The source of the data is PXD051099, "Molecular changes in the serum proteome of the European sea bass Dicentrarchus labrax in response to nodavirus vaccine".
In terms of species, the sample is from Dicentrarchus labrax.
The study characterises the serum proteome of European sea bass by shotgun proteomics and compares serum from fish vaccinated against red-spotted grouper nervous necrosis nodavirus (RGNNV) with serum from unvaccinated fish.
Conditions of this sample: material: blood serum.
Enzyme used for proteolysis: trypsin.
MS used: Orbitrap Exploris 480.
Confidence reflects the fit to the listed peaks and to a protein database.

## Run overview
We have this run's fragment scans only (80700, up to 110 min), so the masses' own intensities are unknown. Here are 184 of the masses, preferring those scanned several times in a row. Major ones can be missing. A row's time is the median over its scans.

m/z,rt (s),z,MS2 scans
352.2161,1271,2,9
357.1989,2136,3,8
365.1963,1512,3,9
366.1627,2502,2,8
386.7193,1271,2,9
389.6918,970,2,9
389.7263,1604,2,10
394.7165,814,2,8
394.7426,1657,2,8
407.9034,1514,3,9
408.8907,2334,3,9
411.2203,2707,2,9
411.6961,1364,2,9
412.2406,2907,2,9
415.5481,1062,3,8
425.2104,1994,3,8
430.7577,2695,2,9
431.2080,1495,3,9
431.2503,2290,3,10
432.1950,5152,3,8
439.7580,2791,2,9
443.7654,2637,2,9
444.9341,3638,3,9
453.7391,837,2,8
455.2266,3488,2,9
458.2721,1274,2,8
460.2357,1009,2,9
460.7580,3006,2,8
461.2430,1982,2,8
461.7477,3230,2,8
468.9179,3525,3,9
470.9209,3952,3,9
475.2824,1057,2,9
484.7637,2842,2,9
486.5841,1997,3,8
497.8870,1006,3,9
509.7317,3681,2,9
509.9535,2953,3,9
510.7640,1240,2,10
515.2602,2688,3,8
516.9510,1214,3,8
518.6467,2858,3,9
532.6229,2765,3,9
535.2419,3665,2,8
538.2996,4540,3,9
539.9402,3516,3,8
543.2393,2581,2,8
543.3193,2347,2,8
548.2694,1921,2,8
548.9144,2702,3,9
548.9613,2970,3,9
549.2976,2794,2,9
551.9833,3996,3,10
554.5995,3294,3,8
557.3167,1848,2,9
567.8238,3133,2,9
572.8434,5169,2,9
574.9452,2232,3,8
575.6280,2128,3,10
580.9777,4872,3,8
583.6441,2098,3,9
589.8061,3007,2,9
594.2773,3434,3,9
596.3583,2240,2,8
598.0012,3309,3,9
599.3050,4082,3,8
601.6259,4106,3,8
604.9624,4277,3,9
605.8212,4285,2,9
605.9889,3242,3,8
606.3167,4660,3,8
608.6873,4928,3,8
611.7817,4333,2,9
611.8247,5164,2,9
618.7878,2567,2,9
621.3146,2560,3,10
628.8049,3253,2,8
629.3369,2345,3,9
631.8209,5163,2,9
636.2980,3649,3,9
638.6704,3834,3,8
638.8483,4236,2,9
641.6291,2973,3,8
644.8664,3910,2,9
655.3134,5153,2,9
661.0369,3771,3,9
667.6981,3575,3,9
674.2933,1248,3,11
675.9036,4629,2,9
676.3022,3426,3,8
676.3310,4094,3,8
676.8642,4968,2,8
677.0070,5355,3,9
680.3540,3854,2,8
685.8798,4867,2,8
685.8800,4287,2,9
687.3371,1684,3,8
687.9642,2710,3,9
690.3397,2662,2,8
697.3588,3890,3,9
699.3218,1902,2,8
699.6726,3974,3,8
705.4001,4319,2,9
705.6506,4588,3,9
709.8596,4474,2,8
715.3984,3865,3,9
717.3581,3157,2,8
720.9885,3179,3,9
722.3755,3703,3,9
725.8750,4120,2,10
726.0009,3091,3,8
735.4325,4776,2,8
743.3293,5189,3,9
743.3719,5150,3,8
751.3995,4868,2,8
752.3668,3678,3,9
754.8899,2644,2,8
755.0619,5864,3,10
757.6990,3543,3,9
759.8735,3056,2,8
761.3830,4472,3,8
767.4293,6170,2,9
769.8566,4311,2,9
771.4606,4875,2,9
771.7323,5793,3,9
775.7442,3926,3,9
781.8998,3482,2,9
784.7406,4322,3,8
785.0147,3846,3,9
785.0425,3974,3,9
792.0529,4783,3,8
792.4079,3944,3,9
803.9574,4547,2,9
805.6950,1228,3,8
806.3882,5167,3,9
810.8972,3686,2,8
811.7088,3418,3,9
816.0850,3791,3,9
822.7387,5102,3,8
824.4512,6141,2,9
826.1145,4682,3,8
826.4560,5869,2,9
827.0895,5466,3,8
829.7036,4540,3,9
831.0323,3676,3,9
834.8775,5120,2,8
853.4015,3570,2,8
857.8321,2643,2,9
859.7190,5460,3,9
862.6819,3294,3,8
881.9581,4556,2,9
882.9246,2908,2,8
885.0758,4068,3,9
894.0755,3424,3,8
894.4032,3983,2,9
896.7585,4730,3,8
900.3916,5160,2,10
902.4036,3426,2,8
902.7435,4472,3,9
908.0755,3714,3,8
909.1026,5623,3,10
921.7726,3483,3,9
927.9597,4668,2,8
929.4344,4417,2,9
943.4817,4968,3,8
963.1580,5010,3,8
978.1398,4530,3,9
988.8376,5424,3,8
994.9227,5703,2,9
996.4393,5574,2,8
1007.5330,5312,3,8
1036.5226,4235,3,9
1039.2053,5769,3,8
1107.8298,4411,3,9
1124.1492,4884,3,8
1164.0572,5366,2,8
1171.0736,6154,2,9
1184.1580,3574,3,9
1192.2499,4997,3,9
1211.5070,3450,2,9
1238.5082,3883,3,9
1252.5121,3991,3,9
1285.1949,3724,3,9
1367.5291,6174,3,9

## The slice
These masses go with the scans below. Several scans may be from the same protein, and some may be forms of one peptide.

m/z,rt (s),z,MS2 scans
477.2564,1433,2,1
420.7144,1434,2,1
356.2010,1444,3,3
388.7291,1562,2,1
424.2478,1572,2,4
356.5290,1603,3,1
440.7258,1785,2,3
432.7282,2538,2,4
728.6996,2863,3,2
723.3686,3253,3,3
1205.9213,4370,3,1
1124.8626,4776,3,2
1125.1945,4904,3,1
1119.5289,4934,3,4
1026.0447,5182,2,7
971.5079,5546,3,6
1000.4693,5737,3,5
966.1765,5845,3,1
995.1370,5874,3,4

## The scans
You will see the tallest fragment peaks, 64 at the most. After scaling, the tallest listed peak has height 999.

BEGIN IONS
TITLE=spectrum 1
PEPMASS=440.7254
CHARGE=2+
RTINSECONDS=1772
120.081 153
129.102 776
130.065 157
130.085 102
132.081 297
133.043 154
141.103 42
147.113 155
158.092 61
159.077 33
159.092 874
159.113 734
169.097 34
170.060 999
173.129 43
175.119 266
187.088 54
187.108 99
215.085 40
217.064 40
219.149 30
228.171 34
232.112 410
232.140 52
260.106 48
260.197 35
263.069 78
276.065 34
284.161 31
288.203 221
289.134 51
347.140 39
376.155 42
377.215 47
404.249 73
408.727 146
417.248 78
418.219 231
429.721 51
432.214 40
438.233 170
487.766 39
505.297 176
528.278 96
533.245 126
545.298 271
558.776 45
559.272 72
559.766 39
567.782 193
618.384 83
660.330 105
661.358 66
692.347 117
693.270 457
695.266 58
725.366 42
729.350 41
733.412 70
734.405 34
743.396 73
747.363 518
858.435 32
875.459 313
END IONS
Likeliest peptide: M[Oxidation]DLTGSLK
ID confidence: probable
From: Vitellogenin domain-containing protein (apobb.1, A0A8C4GX89)
Explained peaks: 147.11 [y1], 260.20 [y2], 404.25 [y4], 505.30 [y5], 618.38 [y6], 733.41 [y7], 263.07 [b2], 376.16 [b3], 129.10 [y1-H2O], 130.09 [y1-NH3], 408.73 [prec-CH4SO++], 432.21 [prec-NH3++]
Further peaks fit a co-eluting peptide: WC[Carbamidomethyl]VKSDQELR (3+), giving 175.12 [y1], 288.20 [y2], 417.25 [y3], 660.33 [y5], 747.36 [y6], 875.46 [y7]

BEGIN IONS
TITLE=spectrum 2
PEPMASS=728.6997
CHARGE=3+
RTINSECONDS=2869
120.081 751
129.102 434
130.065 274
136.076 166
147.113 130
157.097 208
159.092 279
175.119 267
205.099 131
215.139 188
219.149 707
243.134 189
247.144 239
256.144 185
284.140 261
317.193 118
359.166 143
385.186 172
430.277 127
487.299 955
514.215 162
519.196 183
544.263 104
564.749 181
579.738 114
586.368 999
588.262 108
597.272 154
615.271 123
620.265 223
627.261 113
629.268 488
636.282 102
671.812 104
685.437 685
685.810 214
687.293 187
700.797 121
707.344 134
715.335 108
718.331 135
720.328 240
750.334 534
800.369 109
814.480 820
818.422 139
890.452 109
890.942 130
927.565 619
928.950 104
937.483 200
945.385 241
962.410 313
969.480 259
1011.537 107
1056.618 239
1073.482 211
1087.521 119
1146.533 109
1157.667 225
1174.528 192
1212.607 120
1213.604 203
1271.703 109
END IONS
Likeliest peptide: VFGTHM[Oxidation]SHNTELEVVGLAAR
ID confidence: secure
From: Vitellogenin domain-containing protein (apobb.1, A0A8C4GX89)
Explained peaks: 175.12 [y1], 317.19 [y3], 430.28 [y4], 487.30 [y5], 586.37 [y6], 685.44 [y7], 814.48 [y8], 927.57 [y9], 1271.70 [y12], 890.45 [y16++], 969.48 [y18++], 247.14 [b2], 564.75 [b10++], 629.27 [b11++], 685.81 [b12++], 750.33 [b13++], 937.48 [y18-CH4SO++], 620.27 [b11-H2O++], 219.15 [a2], 129.10 [VG-CO internal], 157.10 [VG internal], 205.10 [FG internal], 215.14 [EL-CO internal], 243.13 [EL internal], 120.08 [imm. F]

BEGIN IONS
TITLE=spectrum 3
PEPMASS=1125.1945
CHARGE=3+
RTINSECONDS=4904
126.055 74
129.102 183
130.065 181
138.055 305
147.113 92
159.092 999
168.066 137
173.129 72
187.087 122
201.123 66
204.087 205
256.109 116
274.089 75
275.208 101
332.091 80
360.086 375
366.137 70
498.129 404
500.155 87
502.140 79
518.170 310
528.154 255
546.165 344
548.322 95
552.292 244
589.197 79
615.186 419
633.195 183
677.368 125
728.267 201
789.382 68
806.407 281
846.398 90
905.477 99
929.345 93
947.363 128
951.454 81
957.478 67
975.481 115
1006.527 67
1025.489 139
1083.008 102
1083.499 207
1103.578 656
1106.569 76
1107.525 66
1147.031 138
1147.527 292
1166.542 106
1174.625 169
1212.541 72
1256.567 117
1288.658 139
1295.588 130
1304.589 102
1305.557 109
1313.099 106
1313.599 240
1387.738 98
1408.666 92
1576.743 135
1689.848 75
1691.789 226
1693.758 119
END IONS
Likeliest peptide: MNKDGM[Oxidation]TTSGTNTLQSPLALENTFDAGLDASR selected as M+1
ID confidence: outside chance
Other contenders: M[Oxidation]NKDGMTTSGTNTLQSPLALENTFDAGLDASR selected as M+1 (outside chance)
From: Vitellogenin domain-containing protein (apobb.1, A0A8C4GX89), if the peptide is right
Explained peaks (best match): 951.45 [y9], 1166.54 [y11], 1295.59 [y12], 1408.67 [y13], 1689.85 [y16]

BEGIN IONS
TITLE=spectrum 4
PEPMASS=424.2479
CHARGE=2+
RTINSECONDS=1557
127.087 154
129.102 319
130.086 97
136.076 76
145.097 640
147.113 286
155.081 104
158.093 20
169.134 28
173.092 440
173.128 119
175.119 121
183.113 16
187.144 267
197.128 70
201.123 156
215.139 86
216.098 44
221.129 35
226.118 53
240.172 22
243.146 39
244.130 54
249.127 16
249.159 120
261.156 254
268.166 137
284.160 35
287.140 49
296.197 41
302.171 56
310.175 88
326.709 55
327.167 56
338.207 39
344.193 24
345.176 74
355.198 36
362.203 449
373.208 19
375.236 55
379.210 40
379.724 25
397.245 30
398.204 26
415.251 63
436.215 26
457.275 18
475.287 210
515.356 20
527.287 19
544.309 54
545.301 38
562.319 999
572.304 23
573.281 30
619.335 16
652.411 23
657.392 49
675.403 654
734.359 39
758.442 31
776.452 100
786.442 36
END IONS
Likeliest peptide: ATLSITNK
ID confidence: secure
From: Vitellogenin domain-containing protein (apobb.1, A0A8C4GX89)
Explained peaks: 147.11 [y1], 261.16 [y2], 362.20 [y3], 475.29 [y4], 562.32 [y5], 675.40 [y6], 338.21 [y6++], 776.45 [y7], 173.09 [b2], 373.21 [b4], 129.10 [y1-H2O], 130.09 [y1-NH3], 243.15 [y2-H2O], 244.13 [y2-NH3], 344.19 [y3-H2O], 345.18 [y3-NH3], 457.28 [y4-H2O], 544.31 [y5-H2O], 657.39 [y6-H2O], 758.44 [y7-H2O], 379.72 [y7-H2O++], 155.08 [b2-H2O], 268.17 [b3-H2O], 355.20 [b4-H2O], 145.10 [a2], 173.13 [LS-CO internal], 183.11 [LS-H2O internal], 187.14 [TL-CO internal], 197.13 [TL-H2O internal], 201.12 [LS internal], 215.14 [TL internal], 216.10 [TN internal], 284.16 [TLS-H2O internal], 302.17 [TLS internal]

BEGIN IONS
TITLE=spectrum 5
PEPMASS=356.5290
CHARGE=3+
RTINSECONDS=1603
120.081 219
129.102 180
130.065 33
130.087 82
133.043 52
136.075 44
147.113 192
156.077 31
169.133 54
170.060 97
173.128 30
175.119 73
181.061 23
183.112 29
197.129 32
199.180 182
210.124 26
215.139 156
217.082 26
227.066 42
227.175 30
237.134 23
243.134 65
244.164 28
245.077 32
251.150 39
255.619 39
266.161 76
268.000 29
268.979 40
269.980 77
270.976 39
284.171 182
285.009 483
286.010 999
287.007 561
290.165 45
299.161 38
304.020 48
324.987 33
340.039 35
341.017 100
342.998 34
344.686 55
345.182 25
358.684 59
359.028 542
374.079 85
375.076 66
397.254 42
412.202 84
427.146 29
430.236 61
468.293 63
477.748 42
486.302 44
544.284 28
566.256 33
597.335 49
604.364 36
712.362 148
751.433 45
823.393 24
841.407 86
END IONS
Likeliest peptide: LLEN[Deamidated]EAIHK
ID confidence: secure
From: Vitellogenin domain-containing protein (apobb.1, A0A8C4GX89)
Explained peaks: 147.11 [y1], 284.17 [y2], 397.25 [y3], 468.29 [y4], 597.34 [y5], 712.36 [y6], 841.41 [y7], 477.75 [y8++], 227.18 [b2], 129.10 [y1-H2O], 130.09 [y1-NH3], 266.16 [y2-H2O], 290.17 [y5-H2O++], 823.39 [y7-H2O], 412.20 [y7-H2O++], 199.18 [a2]

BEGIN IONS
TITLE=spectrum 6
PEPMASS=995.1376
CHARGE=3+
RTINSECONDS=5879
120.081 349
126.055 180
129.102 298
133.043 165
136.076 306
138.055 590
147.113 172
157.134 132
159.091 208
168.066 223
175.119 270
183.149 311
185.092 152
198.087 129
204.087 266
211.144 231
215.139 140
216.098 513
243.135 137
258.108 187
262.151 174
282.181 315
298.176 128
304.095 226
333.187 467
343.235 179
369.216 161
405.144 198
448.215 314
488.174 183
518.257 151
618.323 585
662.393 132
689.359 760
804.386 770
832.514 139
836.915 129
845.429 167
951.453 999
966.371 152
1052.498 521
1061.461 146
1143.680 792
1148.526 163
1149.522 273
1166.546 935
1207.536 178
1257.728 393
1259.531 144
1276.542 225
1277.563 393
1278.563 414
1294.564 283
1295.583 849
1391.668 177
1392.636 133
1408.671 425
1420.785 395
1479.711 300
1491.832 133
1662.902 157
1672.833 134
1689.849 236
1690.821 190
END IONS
Likeliest peptide: DGMTTSGTNTLQSPLALENTFDAGLDASR
ID confidence: secure
From: Vitellogenin domain-containing protein (apobb.1, A0A8C4GX89)
Explained peaks: 175.12 [y1], 262.15 [y2], 333.19 [y3], 448.22 [y4], 618.32 [y6], 689.36 [y7], 804.39 [y8], 951.45 [y9], 1052.50 [y10], 1166.55 [y11], 1295.58 [y12], 1408.67 [y13], 1479.71 [y14], 1689.85 [y16], 845.43 [y16++], 304.10 [b3], 405.14 [b4], 1207.54 [b12], 1294.56 [b13], 216.10 [y4-NH3++], 1148.53 [y11-H2O], 1149.52 [y11-NH3], 1277.56 [y12-H2O], 1278.56 [y12-NH3], 1672.83 [y16-NH3], 836.92 [y16-NH3++], 488.17 [b5-H2O], 1061.46 [b11-H2O], 1276.54 [b13-H2O], 183.15 [PL-CO internal], 185.09 [SP internal], 211.14 [PL internal], 215.14 [TL internal], 243.14 [LE internal], 282.18 [PLA internal], 298.18 [SPL internal], 369.22 [SPLA internal], 120.08 [imm. F]
Further peaks fit a co-eluting peptide: TNIGNAYNPLTGIFTAPVK (2+), giving 147.11 [y1], 343.24 [y3], 1143.68 [y11], 1257.73 [y12], 1420.79 [y13]

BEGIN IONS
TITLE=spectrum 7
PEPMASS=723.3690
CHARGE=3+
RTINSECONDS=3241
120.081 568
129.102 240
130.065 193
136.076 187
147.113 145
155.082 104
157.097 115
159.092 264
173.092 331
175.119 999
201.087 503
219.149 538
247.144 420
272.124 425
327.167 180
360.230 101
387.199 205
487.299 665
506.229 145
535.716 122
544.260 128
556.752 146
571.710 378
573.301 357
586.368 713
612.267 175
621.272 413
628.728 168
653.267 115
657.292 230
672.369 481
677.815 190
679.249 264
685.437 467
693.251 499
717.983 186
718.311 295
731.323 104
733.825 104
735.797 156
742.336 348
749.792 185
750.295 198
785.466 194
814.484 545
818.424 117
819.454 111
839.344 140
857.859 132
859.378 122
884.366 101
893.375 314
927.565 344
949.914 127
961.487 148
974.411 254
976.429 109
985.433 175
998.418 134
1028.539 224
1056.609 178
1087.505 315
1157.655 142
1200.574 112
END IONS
Relative to scan 2, the neutral mass is about 15.99 Da lighter. The peaks in common include that scan's b2, y1, y5, y6, y7, y8 and y9. Moved by the same mass, divided by the ion's charge: scan 2's b10++ to 556.75, b11++ to 621.27, b12++ to 677.82, b13++ to 742.34, y18++ to 961.49.
Likeliest peptide: VFGTHMSHNTELEVVGLAAR
ID confidence: probable
From: Vitellogenin domain-containing protein (apobb.1, A0A8C4GX89)
Explained peaks: 175.12 [y1], 487.30 [y5], 586.37 [y6], 685.44 [y7], 814.48 [y8], 927.57 [y9], 1056.61 [y10], 1157.66 [y11], 961.49 [y18++], 247.14 [b2], 506.23 [b9++], 556.75 [b10++], 621.27 [b11++], 677.82 [b12++], 742.34 [b13++], 387.20 [b4-H2O], 612.27 [b11-H2O++], 733.83 [b13-NH3++], 219.15 [a2], 129.10 [VG-CO internal], 157.10 [VG internal], 120.08 [imm. F]

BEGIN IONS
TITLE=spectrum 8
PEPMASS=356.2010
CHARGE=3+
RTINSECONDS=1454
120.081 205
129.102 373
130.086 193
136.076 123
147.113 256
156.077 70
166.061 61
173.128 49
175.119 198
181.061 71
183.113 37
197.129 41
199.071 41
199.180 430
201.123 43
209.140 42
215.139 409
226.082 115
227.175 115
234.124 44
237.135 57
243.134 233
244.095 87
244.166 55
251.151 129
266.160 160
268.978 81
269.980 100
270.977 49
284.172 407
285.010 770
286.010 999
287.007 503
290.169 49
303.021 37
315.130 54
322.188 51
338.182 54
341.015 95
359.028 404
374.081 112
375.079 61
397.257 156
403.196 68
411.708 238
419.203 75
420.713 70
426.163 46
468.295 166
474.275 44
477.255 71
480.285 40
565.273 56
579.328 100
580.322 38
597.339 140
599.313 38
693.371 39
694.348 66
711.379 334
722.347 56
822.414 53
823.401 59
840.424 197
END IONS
Relative to scan 5, this peptide measures about 0.98 Da lighter. The peaks in common include that scan's b2, y1, y2, y3, y4 and y5. Shifted by that mass, divided by the ion's charge: that scan's y6 to 711.38, y7 to 840.42, y8++ to 477.26.
Likeliest peptide: LLENEAIHK
ID confidence: secure
From: Vitellogenin domain-containing protein (apobb.1, A0A8C4GX89)
Explained peaks: 147.11 [y1], 284.17 [y2], 397.26 [y3], 468.30 [y4], 597.34 [y5], 711.38 [y6], 840.42 [y7], 420.71 [y7++], 477.26 [y8++], 227.18 [b2], 599.31 [b5], 129.10 [y1-H2O], 130.09 [y1-NH3], 266.16 [y2-H2O], 579.33 [y5-H2O], 290.17 [y5-H2O++], 693.37 [y6-H2O], 694.35 [y6-NH3], 822.41 [y7-H2O], 823.40 [y7-NH3], 411.71 [y7-H2O++], 199.18 [a2], 315.13 [NEA internal], 322.19 [AIH internal]

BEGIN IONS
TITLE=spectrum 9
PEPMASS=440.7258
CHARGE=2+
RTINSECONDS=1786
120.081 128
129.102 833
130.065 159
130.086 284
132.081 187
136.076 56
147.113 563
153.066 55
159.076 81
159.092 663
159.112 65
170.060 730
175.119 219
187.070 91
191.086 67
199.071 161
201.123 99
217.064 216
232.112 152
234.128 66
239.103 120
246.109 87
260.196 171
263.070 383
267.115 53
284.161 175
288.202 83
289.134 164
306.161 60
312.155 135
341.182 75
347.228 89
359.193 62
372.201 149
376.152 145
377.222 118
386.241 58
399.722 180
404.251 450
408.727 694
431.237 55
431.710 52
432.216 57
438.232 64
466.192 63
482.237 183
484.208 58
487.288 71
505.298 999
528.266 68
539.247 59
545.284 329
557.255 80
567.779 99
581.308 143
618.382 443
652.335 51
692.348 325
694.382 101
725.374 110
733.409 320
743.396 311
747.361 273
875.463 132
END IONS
The same precursor as scan 1 and at about the same time. Shared peaks include that scan's b2, b3, y1, y2, y4, y5, y6 and y7.
Likeliest peptide: M[Oxidation]DLTGSLK
ID confidence: secure
From: Vitellogenin domain-containing protein (apobb.1, A0A8C4GX89)
Explained peaks: 147.11 [y1], 260.20 [y2], 347.23 [y3], 404.25 [y4], 505.30 [y5], 618.38 [y6], 733.41 [y7], 263.07 [b2], 376.15 [b3], 129.10 [y1-H2O], 130.09 [y1-NH3], 386.24 [y4-H2O], 487.29 [y5-H2O], 199.07 [b2-CH4SO], 312.16 [b3-CH4SO], 557.26 [b6-CH4SO], 408.73 [prec-CH4SO++], 432.22 [prec-NH3++], 246.11 [TGS internal], 359.19 [LTGS internal]

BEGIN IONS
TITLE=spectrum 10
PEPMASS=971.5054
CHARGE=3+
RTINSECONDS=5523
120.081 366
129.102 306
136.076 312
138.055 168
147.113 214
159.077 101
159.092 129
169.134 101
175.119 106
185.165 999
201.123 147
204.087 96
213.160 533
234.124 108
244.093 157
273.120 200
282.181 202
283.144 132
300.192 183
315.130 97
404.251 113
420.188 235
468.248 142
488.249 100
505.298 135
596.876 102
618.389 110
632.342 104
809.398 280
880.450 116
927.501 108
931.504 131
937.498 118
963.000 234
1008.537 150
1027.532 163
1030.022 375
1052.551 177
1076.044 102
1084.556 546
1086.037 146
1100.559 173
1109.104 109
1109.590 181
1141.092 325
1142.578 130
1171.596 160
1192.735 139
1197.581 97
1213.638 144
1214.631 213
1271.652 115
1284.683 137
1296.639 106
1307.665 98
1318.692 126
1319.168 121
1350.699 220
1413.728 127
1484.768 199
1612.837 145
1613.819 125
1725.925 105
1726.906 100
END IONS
Relative to scan 9, this peptide measures about 2032.06 Da heavier. The peaks in common include scan 9's y1, y4, y5 and y6.
Likeliest peptide: VLSANFINEAQLQAELYKM[Oxidation]DLTGSLK
ID confidence: secure
From: Vitellogenin domain-containing protein (apobb.1, A0A8C4GX89)
Explained peaks: 147.11 [y1], 404.25 [y4], 505.30 [y5], 618.39 [y6], 880.45 [y8], 1008.54 [y9], 1171.60 [y10], 1284.68 [y11], 1413.73 [y12], 1484.77 [y13], 1612.84 [y14], 1725.93 [y15], 927.50 [y16++], 963.00 [y17++], 1027.53 [y18++], 1084.56 [y19++], 1141.09 [y20++], 1214.63 [y21++], 1271.65 [y22++], 1350.70 [y24++], 213.16 [b2], 300.19 [b3], 632.34 [b6], 129.10 [y1-H2O], 1052.55 [y19-CH4SO++], 1076.04 [y19-NH3++], 1318.69 [y24-CH4SO++], 282.18 [b3-H2O], 468.25 [b5-NH3], 185.17 [a2], 159.08 [SA internal], 201.12 [LS internal], 244.09 [NE internal], 273.12 [SAN internal], 315.13 [NEA internal], 420.19 [SANF internal], 120.08 [imm. F], 136.08 [imm. Y]

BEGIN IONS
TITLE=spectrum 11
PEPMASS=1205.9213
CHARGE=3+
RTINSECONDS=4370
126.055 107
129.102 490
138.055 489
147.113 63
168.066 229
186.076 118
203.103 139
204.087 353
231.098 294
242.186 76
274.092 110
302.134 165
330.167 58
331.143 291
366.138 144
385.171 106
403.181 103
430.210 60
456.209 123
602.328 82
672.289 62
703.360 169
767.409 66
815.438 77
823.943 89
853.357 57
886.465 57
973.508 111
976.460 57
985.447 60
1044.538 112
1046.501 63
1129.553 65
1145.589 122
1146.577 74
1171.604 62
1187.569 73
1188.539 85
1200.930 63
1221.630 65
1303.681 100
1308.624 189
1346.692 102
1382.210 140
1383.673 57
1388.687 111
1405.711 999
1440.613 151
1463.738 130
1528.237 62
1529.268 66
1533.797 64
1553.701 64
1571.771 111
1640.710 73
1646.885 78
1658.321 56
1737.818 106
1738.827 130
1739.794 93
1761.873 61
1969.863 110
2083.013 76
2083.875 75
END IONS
Likeliest peptide: TEATASEYASYTHDITIDLKPYTASANVNNNLK
ID confidence: secure
From: Vitellogenin domain-containing protein (apobb.1, A0A8C4GX89)
Explained peaks: 147.11 [y1], 602.33 [y5], 815.44 [y7], 886.47 [y8], 973.51 [y9], 1044.54 [y10], 1145.59 [y11], 1405.71 [y13], 703.36 [y13++], 1533.80 [y14], 767.41 [y14++], 1646.89 [y15], 823.94 [y15++], 1221.63 [y22++], 1346.69 [y24++], 1382.21 [y25++], 1463.74 [y26++], 1528.24 [y27++], 1571.77 [y28++], 231.10 [b2], 302.13 [b3], 403.18 [b4], 853.36 [b8], 1640.71 [b15], 1969.86 [b18], 985.45 [b18++], 129.10 [y1-H2O], 242.19 [y2-H2O], 1388.69 [y13-NH3], 385.17 [b4-H2O], 456.21 [b5-H2O], 672.29 [b7-H2O], 203.10 [a2], 330.17 [DIT internal]

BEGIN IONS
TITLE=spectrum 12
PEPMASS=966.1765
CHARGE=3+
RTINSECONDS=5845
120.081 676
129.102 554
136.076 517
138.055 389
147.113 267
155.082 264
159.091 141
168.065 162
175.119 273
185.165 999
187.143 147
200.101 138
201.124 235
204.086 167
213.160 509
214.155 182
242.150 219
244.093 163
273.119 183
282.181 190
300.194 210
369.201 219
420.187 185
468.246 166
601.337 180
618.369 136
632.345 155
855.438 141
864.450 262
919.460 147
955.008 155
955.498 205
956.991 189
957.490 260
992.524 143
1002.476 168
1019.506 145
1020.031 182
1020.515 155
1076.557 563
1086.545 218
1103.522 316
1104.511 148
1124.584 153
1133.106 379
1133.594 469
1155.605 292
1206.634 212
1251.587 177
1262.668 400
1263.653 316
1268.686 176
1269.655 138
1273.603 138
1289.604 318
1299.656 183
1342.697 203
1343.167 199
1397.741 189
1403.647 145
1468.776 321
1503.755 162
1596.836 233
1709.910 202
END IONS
Against scan 10, this peptide measures about 15.99 Da lighter. Recurring here: scan 10's b2, b3, b6 and y1. Moved by the same mass: that scan's y8 to 864.45, y10 to 1155.61, y11 to 1268.69, y12 to 1397.74, y13 to 1468.78.
Likeliest peptide: VLSANFINEAQLQAELYKMDLTGSLK
ID confidence: secure
From: Vitellogenin domain-containing protein (apobb.1, A0A8C4GX89)
Explained peaks: 147.11 [y1], 864.45 [y8], 1155.61 [y10], 1268.69 [y11], 1397.74 [y12], 1468.78 [y13], 1596.84 [y14], 1709.91 [y15], 955.01 [y17++], 1076.56 [y19++], 1133.11 [y20++], 1206.63 [y21++], 1263.65 [y22++], 1342.70 [y24++], 213.16 [b2], 300.19 [b3], 632.35 [b6], 129.10 [y1-H2O], 1124.58 [y20-NH3++], 282.18 [b3-H2O], 468.25 [b5-NH3], 185.17 [a2], 200.10 [AQ internal], 201.12 [LS internal], 214.16 [QL-CO internal], 242.15 [QL internal], 244.09 [NE internal], 273.12 [SAN internal], 420.19 [SANF internal], 120.08 [imm. F], 136.08 [imm. Y]

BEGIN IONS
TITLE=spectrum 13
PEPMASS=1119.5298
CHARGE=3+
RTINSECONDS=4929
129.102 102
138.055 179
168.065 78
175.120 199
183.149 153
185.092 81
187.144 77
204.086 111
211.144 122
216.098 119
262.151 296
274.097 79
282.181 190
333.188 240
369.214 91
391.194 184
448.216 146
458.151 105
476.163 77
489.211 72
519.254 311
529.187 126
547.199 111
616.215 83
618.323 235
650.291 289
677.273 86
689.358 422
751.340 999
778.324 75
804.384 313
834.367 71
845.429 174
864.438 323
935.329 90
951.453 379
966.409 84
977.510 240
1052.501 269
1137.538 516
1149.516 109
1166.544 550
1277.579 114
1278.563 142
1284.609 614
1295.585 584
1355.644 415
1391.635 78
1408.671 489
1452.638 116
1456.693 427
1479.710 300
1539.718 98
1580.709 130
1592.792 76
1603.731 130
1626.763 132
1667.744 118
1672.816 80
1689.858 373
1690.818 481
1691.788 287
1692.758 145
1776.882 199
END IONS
Against scan 6, this peptide measures about 373.18 Da heavier. The peaks in common include that scan's y9, y10, y11, y12, y13, y14, y16 and y16++. Shifted by that mass: scan 6's b3 to 677.27 (b6 here), b4 to 778.32 (b7 here), b12 to 1580.71 (b15 here), b13 to 1667.74 (b16 here).
Likeliest peptide: MNKDGMTTSGTNTLQSPLALENTFDAGLDASR
ID confidence: secure
From: Vitellogenin domain-containing protein (apobb.1, A0A8C4GX89)
Explained peaks: 175.12 [y1], 262.15 [y2], 333.19 [y3], 448.22 [y4], 618.32 [y6], 689.36 [y7], 804.38 [y8], 951.45 [y9], 1052.50 [y10], 1166.54 [y11], 1295.59 [y12], 1408.67 [y13], 1479.71 [y14], 1592.79 [y15], 1689.86 [y16], 845.43 [y16++], 1776.88 [y17], 489.21 [b4], 677.27 [b6], 778.32 [b7], 966.41 [b9], 1452.64 [b14], 1580.71 [b15], 1667.74 [b16], 834.37 [b16++], 216.10 [y4-NH3++], 1149.52 [y11-NH3], 1277.58 [y12-H2O], 1278.56 [y12-NH3], 1391.64 [y13-NH3], 1672.82 [y16-NH3], 1539.72 [b30-NH3++], 183.15 [PL-CO internal], 185.09 [SP internal], 211.14 [PL internal], 282.18 [PLA internal], 369.21 [SPLA internal]

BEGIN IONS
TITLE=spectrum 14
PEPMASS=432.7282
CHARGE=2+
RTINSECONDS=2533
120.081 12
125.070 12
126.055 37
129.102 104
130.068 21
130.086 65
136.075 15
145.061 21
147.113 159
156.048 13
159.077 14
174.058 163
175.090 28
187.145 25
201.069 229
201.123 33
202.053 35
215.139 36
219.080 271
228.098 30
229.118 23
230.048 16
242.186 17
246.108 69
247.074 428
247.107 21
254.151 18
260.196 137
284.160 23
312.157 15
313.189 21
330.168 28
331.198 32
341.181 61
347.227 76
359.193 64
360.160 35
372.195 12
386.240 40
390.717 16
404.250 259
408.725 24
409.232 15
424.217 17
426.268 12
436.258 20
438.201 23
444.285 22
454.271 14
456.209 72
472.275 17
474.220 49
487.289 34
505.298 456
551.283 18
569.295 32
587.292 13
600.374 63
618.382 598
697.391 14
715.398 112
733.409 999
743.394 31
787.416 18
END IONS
Relative to scan 1, this peptide measures about 15.99 Da lighter. Recurring here: that scan's y1, y2, y4, y5, y6 and y7. Moved by the same mass: scan 1's b2 to 247.07, b3 to 360.16.
Likeliest peptide: MDLTGSLK
ID confidence: secure
From: Vitellogenin domain-containing protein (apobb.1, A0A8C4GX89)
Explained peaks: 147.11 [y1], 260.20 [y2], 347.23 [y3], 404.25 [y4], 505.30 [y5], 618.38 [y6], 733.41 [y7], 247.07 [b2], 360.16 [b3], 129.10 [y1-H2O], 130.09 [y1-NH3], 242.19 [y2-H2O], 386.24 [y4-H2O], 487.29 [y5-H2O], 600.37 [y6-H2O], 715.40 [y7-H2O], 219.08 [a2], 424.22 [prec-NH3++], 145.06 [GS internal], 159.08 [TG internal], 187.15 [LT-CO internal], 201.12 [SL internal], 215.14 [LT internal], 228.10 [TGS-H2O internal], 229.12 [DL internal], 246.11 [TGS internal], 312.16 [DLT-H2O internal], 330.17 [DLT internal], 359.19 [LTGS internal]

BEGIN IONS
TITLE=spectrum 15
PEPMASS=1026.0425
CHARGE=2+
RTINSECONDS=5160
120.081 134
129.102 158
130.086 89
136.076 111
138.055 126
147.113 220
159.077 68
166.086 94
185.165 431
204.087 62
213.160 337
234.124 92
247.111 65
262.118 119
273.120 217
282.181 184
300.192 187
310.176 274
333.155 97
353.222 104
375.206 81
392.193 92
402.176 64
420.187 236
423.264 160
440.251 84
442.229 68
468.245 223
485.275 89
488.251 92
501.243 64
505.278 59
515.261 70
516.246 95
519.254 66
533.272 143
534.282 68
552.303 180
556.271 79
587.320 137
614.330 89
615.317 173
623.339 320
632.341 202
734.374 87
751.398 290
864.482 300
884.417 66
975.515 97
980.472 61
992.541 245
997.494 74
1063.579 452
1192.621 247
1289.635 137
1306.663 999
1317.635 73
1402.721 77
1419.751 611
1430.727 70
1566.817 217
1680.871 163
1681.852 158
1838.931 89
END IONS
Relative to scan 12, the neutral mass is about 845.44 Da lighter. The peaks in common include that scan's b2, b3, b6 and y1. Moved by the same mass: scan 12's y10 to 310.18 (y2 here), y12 to 552.30 (y4 here), y13 to 623.34 (y5 here), y14 to 751.40 (y6 here), y15 to 864.48 (y7 here).
Likeliest peptide: VLSANFINEAQLQAELYK
ID confidence: secure
From: Vitellogenin domain-containing protein (apobb.1, A0A8C4GX89)
Explained peaks: 147.11 [y1], 310.18 [y2], 423.26 [y3], 552.30 [y4], 623.34 [y5], 751.40 [y6], 864.48 [y7], 992.54 [y8], 1063.58 [y9], 1192.62 [y10], 1306.66 [y11], 1419.75 [y12], 1566.82 [y13], 1680.87 [y14], 1838.93 [y16], 213.16 [b2], 300.19 [b3], 485.28 [b5], 632.34 [b6], 129.10 [y1-H2O], 130.09 [y1-NH3], 734.37 [y6-NH3], 975.52 [y8-NH3], 1289.64 [y11-NH3], 1402.72 [y12-NH3], 282.18 [b3-H2O], 353.22 [b4-H2O], 468.25 [b5-NH3], 614.33 [b6-H2O], 615.32 [b6-NH3], 185.17 [a2], 159.08 [SA internal], 234.12 [NF-CO internal], 262.12 [NF internal], 273.12 [SAN internal], 333.16 [ANF internal], 420.19 [SANF internal], 442.23 [EAQL internal], 120.08 [imm. F], 136.08 [imm. Y]

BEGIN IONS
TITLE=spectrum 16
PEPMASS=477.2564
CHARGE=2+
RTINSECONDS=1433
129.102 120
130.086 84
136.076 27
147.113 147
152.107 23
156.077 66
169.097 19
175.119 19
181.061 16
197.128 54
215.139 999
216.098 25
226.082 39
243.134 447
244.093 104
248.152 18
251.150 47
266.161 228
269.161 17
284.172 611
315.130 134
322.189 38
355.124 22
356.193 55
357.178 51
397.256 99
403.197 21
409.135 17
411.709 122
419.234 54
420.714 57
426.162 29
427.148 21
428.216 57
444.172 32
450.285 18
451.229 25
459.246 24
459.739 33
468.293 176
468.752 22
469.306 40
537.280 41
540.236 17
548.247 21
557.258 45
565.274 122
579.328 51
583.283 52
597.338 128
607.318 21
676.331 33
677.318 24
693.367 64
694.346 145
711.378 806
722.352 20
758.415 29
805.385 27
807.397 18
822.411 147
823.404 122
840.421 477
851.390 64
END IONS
Compared with scan 8, this peptide measures about 113.08 Da lighter. Recurring here: scan 8's y1, y2, y3, y4, y5, y6, y7 and y7++.
Likeliest peptide: LENEAIHK
ID confidence: secure
From: Vitellogenin domain-containing protein (apobb.1, A0A8C4GX89)
Explained peaks: 147.11 [y1], 284.17 [y2], 397.26 [y3], 468.29 [y4], 597.34 [y5], 711.38 [y6], 356.19 [y6++], 840.42 [y7], 420.71 [y7++], 243.13 [b2], 357.18 [b3], 557.26 [b5], 807.40 [b7], 129.10 [y1-H2O], 130.09 [y1-NH3], 266.16 [y2-H2O], 450.29 [y4-H2O], 579.33 [y5-H2O], 693.37 [y6-H2O], 694.35 [y6-NH3], 822.41 [y7-H2O], 411.71 [y7-H2O++], 215.14 [a2], 216.10 [EN-CO internal], 226.08 [EN-H2O internal], 244.09 [EN internal], 251.15 [IH internal], 315.13 [NEA internal], 322.19 [AIH internal], 428.22 [NEAI internal], 444.17 [ENEA internal], 451.23 [EAIH internal]

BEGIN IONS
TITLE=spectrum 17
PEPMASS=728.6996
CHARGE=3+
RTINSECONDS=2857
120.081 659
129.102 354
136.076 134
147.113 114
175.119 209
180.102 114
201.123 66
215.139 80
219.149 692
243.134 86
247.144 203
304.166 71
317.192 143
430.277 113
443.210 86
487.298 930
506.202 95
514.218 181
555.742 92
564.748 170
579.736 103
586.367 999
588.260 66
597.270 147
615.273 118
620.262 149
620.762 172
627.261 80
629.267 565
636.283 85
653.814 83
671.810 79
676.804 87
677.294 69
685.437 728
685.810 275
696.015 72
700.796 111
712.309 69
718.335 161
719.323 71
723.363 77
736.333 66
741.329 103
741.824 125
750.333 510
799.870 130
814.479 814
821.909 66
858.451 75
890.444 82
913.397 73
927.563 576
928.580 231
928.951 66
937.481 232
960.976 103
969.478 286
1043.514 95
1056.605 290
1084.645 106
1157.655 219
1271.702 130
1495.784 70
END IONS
The same precursor as scan 2 and at about the same time. Recurring here: scan 2's y5, y6, y7, y8, y9, y12, y16++ and y18++.
Likeliest peptide: VFGTHM[Oxidation]SHNTELEVVGLAAR
ID confidence: secure
From: Vitellogenin domain-containing protein (apobb.1, A0A8C4GX89)
Explained peaks: 175.12 [y1], 317.19 [y3], 430.28 [y4], 487.30 [y5], 586.37 [y6], 685.44 [y7], 814.48 [y8], 927.56 [y9], 1056.61 [y10], 1157.66 [y11], 1271.70 [y12], 1495.78 [y14], 821.91 [y15++], 890.44 [y16++], 969.48 [y18++], 247.14 [b2], 304.17 [b3], 913.40 [b8], 564.75 [b10++], 629.27 [b11++], 685.81 [b12++], 750.33 [b13++], 799.87 [b14++], 937.48 [y18-CH4SO++], 555.74 [b10-H2O++], 620.26 [b11-H2O++], 620.76 [b11-NH3++], 676.80 [b12-H2O++], 677.29 [b12-NH3++], 741.33 [b13-H2O++], 741.82 [b13-NH3++], 960.98 [b18-H2O++], 219.15 [a2], 215.14 [EL-CO internal], 243.13 [EL internal], 120.08 [imm. F]

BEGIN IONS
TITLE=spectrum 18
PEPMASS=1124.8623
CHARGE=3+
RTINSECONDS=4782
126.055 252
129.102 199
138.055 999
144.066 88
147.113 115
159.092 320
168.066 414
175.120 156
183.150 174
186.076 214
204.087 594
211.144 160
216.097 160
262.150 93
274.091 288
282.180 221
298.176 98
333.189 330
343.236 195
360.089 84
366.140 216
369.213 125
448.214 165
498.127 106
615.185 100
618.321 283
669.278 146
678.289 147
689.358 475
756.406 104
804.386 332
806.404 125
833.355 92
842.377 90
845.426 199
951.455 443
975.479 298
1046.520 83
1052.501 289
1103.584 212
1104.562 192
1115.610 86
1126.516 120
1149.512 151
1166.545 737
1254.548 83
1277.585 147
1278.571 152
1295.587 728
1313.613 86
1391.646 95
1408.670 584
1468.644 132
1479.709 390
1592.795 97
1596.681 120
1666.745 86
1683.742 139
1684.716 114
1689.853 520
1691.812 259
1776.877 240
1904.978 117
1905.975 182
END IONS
Against scan 13, this peptide measures about 16.00 Da heavier. Shared peaks include that scan's y11, y12, y13, y14, y15, y16, y16++ and y17. Moved by the same mass, divided by the ion's charge: that scan's b14 to 1468.64, b16 to 1683.74, b16++ to 842.38.
Likeliest peptide: MNKDGM[Oxidation]TTSGTNTLQSPLALENTFDAGLDASR
ID confidence: uncertain
Other contenders: M[Oxidation]NKDGMTTSGTNTLQSPLALENTFDAGLDASR (uncertain)
From: Vitellogenin domain-containing protein (apobb.1, A0A8C4GX89)
Explained peaks (best match): 175.12 [y1], 262.15 [y2], 333.19 [y3], 448.21 [y4], 618.32 [y6], 689.36 [y7], 804.39 [y8], 951.46 [y9], 1052.50 [y10], 1166.55 [y11], 1295.59 [y12], 1408.67 [y13], 1479.71 [y14], 1592.80 [y15], 1689.85 [y16], 845.43 [y16++], 1776.88 [y17], 678.29 [b13++], 1468.64 [b14], 1683.74 [b16], 842.38 [b16++], 216.10 [y4-NH3++], 1149.51 [y11-NH3], 1277.59 [y12-H2O], 1278.57 [y12-NH3], 1391.65 [y13-NH3], 669.28 [b13-H2O++], 183.15 [PL-CO internal], 211.14 [PL internal], 282.18 [PLA internal], 298.18 [SPL internal], 369.21 [SPLA internal]

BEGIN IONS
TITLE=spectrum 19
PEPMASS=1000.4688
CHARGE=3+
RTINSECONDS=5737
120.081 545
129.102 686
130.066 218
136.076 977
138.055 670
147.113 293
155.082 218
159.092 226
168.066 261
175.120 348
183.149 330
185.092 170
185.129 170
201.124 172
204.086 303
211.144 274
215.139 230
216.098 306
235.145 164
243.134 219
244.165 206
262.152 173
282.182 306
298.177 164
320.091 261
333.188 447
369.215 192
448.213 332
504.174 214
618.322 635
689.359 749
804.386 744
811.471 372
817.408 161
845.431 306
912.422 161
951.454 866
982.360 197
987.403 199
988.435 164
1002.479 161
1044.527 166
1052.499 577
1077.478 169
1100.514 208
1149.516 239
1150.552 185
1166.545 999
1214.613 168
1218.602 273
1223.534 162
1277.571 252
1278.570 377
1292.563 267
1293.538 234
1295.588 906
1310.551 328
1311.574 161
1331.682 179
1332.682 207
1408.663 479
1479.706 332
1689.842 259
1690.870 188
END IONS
Against scan 6, the neutral mass is about 15.99 Da heavier. Recurring here: that scan's y9, y10, y11, y12, y13, y14, y16 and y16++. Moved by the same mass: that scan's b3 to 320.09, b12 to 1223.53, b13 to 1310.55.
Likeliest peptide: DGM[Oxidation]TTSGTNTLQSPLALENTFDAGLDASR
ID confidence: secure
From: Vitellogenin domain-containing protein (apobb.1, A0A8C4GX89)
Explained peaks: 175.12 [y1], 262.15 [y2], 333.19 [y3], 448.21 [y4], 618.32 [y6], 689.36 [y7], 804.39 [y8], 951.45 [y9], 1052.50 [y10], 1166.55 [y11], 1295.59 [y12], 1408.66 [y13], 1479.71 [y14], 1689.84 [y16], 845.43 [y16++], 320.09 [b3], 1223.53 [b12], 1310.55 [b13], 216.10 [y4-NH3++], 1149.52 [y11-NH3], 1277.57 [y12-H2O], 1278.57 [y12-NH3], 504.17 [b5-H2O], 1293.54 [b13-NH3], 183.15 [PL-CO internal], 185.09 [SP internal], 185.13 [LA internal], 211.14 [PL internal], 215.14 [TL internal], 243.13 [LE internal], 282.18 [PLA internal], 298.18 [SPL internal], 369.22 [SPLA internal], 120.08 [imm. F]

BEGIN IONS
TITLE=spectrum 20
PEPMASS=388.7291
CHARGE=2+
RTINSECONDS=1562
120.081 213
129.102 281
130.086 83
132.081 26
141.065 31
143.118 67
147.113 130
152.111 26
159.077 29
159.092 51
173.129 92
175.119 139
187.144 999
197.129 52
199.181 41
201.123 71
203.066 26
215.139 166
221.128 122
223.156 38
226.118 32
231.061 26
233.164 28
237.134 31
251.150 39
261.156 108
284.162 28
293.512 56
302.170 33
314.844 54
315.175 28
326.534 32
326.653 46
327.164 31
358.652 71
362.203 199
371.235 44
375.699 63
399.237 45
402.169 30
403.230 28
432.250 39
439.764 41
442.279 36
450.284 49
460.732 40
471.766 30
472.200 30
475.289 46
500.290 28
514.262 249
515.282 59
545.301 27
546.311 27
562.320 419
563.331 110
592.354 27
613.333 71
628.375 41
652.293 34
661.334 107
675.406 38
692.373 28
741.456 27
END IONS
Against scan 4, this peptide measures about 71.04 Da lighter. Recurring here: that scan's y1, y2, y3, y4, y5 and y6. Moved by the same mass: that scan's b4 to 302.17 (b3 here).
Likeliest peptide: TLSITNK
ID confidence: secure
From: Vitellogenin domain-containing protein (apobb.1, A0A8C4GX89)
Explained peaks: 147.11 [y1], 261.16 [y2], 362.20 [y3], 475.29 [y4], 562.32 [y5], 675.41 [y6], 215.14 [b2], 302.17 [b3], 129.10 [y1-H2O], 130.09 [y1-NH3], 197.13 [b2-H2O], 284.16 [b3-H2O], 187.14 [a2], 173.13 [LS-CO internal], 201.12 [LS internal]

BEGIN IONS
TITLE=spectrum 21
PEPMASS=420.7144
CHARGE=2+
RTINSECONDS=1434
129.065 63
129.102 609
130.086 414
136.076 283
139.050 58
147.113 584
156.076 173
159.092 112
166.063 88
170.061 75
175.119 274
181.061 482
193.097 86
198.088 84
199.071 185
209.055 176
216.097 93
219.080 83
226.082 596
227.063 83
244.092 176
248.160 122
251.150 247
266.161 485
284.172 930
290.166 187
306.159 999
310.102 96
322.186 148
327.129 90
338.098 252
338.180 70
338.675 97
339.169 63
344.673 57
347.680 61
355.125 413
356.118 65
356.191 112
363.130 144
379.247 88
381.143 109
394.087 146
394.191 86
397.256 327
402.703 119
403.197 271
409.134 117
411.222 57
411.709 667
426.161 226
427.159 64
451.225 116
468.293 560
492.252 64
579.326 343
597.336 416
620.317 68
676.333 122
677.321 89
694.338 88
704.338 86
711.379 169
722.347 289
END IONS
Against scan 16, this peptide measures about 113.08 Da lighter. Shared peaks include scan 16's y1, y2, y3, y4, y5, y6 and y6++. Moved by the same mass: that scan's b3 to 244.09 (b2 here).
Likeliest peptide: ENEAIHK
ID confidence: secure
From: Vitellogenin domain-containing protein (apobb.1, A0A8C4GX89)
Explained peaks: 147.11 [y1], 284.17 [y2], 397.26 [y3], 468.29 [y4], 597.34 [y5], 711.38 [y6], 356.19 [y6++], 244.09 [b2], 129.10 [y1-H2O], 130.09 [y1-NH3], 266.16 [y2-H2O], 379.25 [y3-H2O], 579.33 [y5-H2O], 290.17 [y5-H2O++], 347.68 [y6-NH3++], 226.08 [b2-H2O], 355.13 [b3-H2O], 426.16 [b4-H2O], 216.10 [a2], 411.71 [prec-H2O++], 251.15 [IH internal], 322.19 [AIH internal]

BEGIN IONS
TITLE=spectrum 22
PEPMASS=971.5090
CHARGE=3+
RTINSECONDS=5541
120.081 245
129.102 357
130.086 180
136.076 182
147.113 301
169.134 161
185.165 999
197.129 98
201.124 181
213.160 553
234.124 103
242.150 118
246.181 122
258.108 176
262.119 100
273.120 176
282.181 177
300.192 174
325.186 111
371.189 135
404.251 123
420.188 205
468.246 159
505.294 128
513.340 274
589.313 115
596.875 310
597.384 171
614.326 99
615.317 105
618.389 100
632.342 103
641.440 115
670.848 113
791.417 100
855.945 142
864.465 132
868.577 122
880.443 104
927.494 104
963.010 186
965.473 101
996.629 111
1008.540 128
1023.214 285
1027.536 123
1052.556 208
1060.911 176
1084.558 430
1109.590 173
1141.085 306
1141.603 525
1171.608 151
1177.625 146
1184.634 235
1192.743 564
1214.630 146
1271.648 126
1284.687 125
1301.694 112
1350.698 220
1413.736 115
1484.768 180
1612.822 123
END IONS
The same precursor as scan 10 and at about the same time. The peaks in common include that scan's y16++, y17++, y18++, y19++, y20++, y21++, y22++ and y24++.
Likeliest peptide: VLSANFINEAQLQAELYKM[Oxidation]DLTGSLK
ID confidence: secure
From: Vitellogenin domain-containing protein (apobb.1, A0A8C4GX89)
Explained peaks: 147.11 [y1], 404.25 [y4], 505.29 [y5], 618.39 [y6], 880.44 [y8], 1008.54 [y9], 1171.61 [y10], 1284.69 [y11], 1413.74 [y12], 1484.77 [y13], 1612.82 [y14], 927.49 [y16++], 963.01 [y17++], 1027.54 [y18++], 1084.56 [y19++], 1141.09 [y20++], 1214.63 [y21++], 1271.65 [y22++], 1350.70 [y24++], 213.16 [b2], 300.19 [b3], 632.34 [b6], 129.10 [y1-H2O], 130.09 [y1-NH3], 1052.56 [y19-CH4SO++], 282.18 [b3-H2O], 468.25 [b5-NH3], 614.33 [b6-H2O], 615.32 [b6-NH3], 185.17 [a2], 201.12 [LS internal], 234.12 [NF-CO internal], 242.15 [QL internal], 262.12 [NF internal], 273.12 [SAN internal], 420.19 [SANF internal], 120.08 [imm. F], 136.08 [imm. Y]

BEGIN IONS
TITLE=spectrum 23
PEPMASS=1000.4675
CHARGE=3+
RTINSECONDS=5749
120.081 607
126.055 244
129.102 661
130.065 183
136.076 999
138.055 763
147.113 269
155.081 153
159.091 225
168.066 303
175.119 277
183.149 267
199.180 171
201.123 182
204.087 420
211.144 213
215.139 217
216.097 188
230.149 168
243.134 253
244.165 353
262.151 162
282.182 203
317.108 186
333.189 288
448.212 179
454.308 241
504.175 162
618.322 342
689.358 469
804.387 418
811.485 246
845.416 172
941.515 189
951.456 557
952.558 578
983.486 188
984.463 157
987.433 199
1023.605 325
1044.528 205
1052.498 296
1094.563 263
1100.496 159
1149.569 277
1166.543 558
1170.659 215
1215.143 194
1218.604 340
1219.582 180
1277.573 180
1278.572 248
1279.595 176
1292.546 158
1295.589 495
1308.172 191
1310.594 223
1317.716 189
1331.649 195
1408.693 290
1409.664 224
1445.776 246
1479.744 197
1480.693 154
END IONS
Same precursor as scan 19 and at about the same time. The peaks in common include scan 19's y4, y6, y7, y8, y9, y10, y11 and y12.
Likeliest peptide: DGM[Oxidation]TTSGTNTLQSPLALENTFDAGLDASR
ID confidence: probable
From: Vitellogenin domain-containing protein (apobb.1, A0A8C4GX89)
Explained peaks: 175.12 [y1], 262.15 [y2], 333.19 [y3], 448.21 [y4], 618.32 [y6], 689.36 [y7], 804.39 [y8], 951.46 [y9], 1052.50 [y10], 1166.54 [y11], 1295.59 [y12], 216.10 [y4-NH3++], 1277.57 [y12-H2O], 1278.57 [y12-NH3], 1331.65 [y26-H2O++], 504.18 [b5-H2O], 1292.55 [b13-H2O], 282.18 [PLA internal], 120.08 [imm. F]
Further peaks fit a co-eluting peptide: DSNAGELQVSDGHFVQFFAPSNLSPLPK (3+), giving 147.11 [y1], 244.17 [y2], 317.11 [b3], 1170.66 [y11], 1317.72 [y12], 1445.78 [y13]

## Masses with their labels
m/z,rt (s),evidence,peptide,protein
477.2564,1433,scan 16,LENEAIHK,apobb.1
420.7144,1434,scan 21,ENEAIHK,apobb.1
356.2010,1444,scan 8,LLENEAIHK,apobb.1
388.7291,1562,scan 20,TLSITNK,apobb.1
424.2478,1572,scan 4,ATLSITNK,apobb.1
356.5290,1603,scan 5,LLEN[Deamidated]EAIHK,apobb.1
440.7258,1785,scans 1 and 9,M[Oxidation]DLTGSLK,apobb.1
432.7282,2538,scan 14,MDLTGSLK,apobb.1
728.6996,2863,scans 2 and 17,VFGTHM[Oxidation]SHNTELEVVGLAAR,apobb.1
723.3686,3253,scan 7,VFGTHMSHNTELEVVGLAAR,apobb.1
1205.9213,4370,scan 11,TEATASEYASYTHDITIDLKPYTASANVNNNLK,apobb.1
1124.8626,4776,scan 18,MNKDGM[Oxidation]TTSGTNTLQSPLALENTFDAGLDASR (site uncertain),apobb.1
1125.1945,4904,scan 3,MNKDGM[Oxidation]TTSGTNTLQSPLALENTFDAGLDASR selected as M+1 (only a guess),"apobb.1, if the peptide is right"
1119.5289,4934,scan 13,MNKDGMTTSGTNTLQSPLALENTFDAGLDASR,apobb.1
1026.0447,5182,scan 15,VLSANFINEAQLQAELYK,apobb.1
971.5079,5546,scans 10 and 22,VLSANFINEAQLQAELYKM[Oxidation]DLTGSLK,apobb.1
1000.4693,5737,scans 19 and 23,DGM[Oxidation]TTSGTNTLQSPLALENTFDAGLDASR,apobb.1
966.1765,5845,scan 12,VLSANFINEAQLQAELYKMDLTGSLK,apobb.1
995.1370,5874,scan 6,DGMTTSGTNTLQSPLALENTFDAGLDASR,apobb.1

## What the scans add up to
- Scans 1, 2, 4, 5, 6, 7, 8, 9, 10, 11, 12, 13, 14, 15, 16, 17, 18, 19, 20, 21, 22 and 23: 12 peptides of Vitellogenin domain-containing protein (apobb.1, A0A8C4GX89). These scans cover residues 1585-1593, 1598-1637, 1664-1722 and 1753-1772 of its 3807 residues. Scan 3 may belong here too.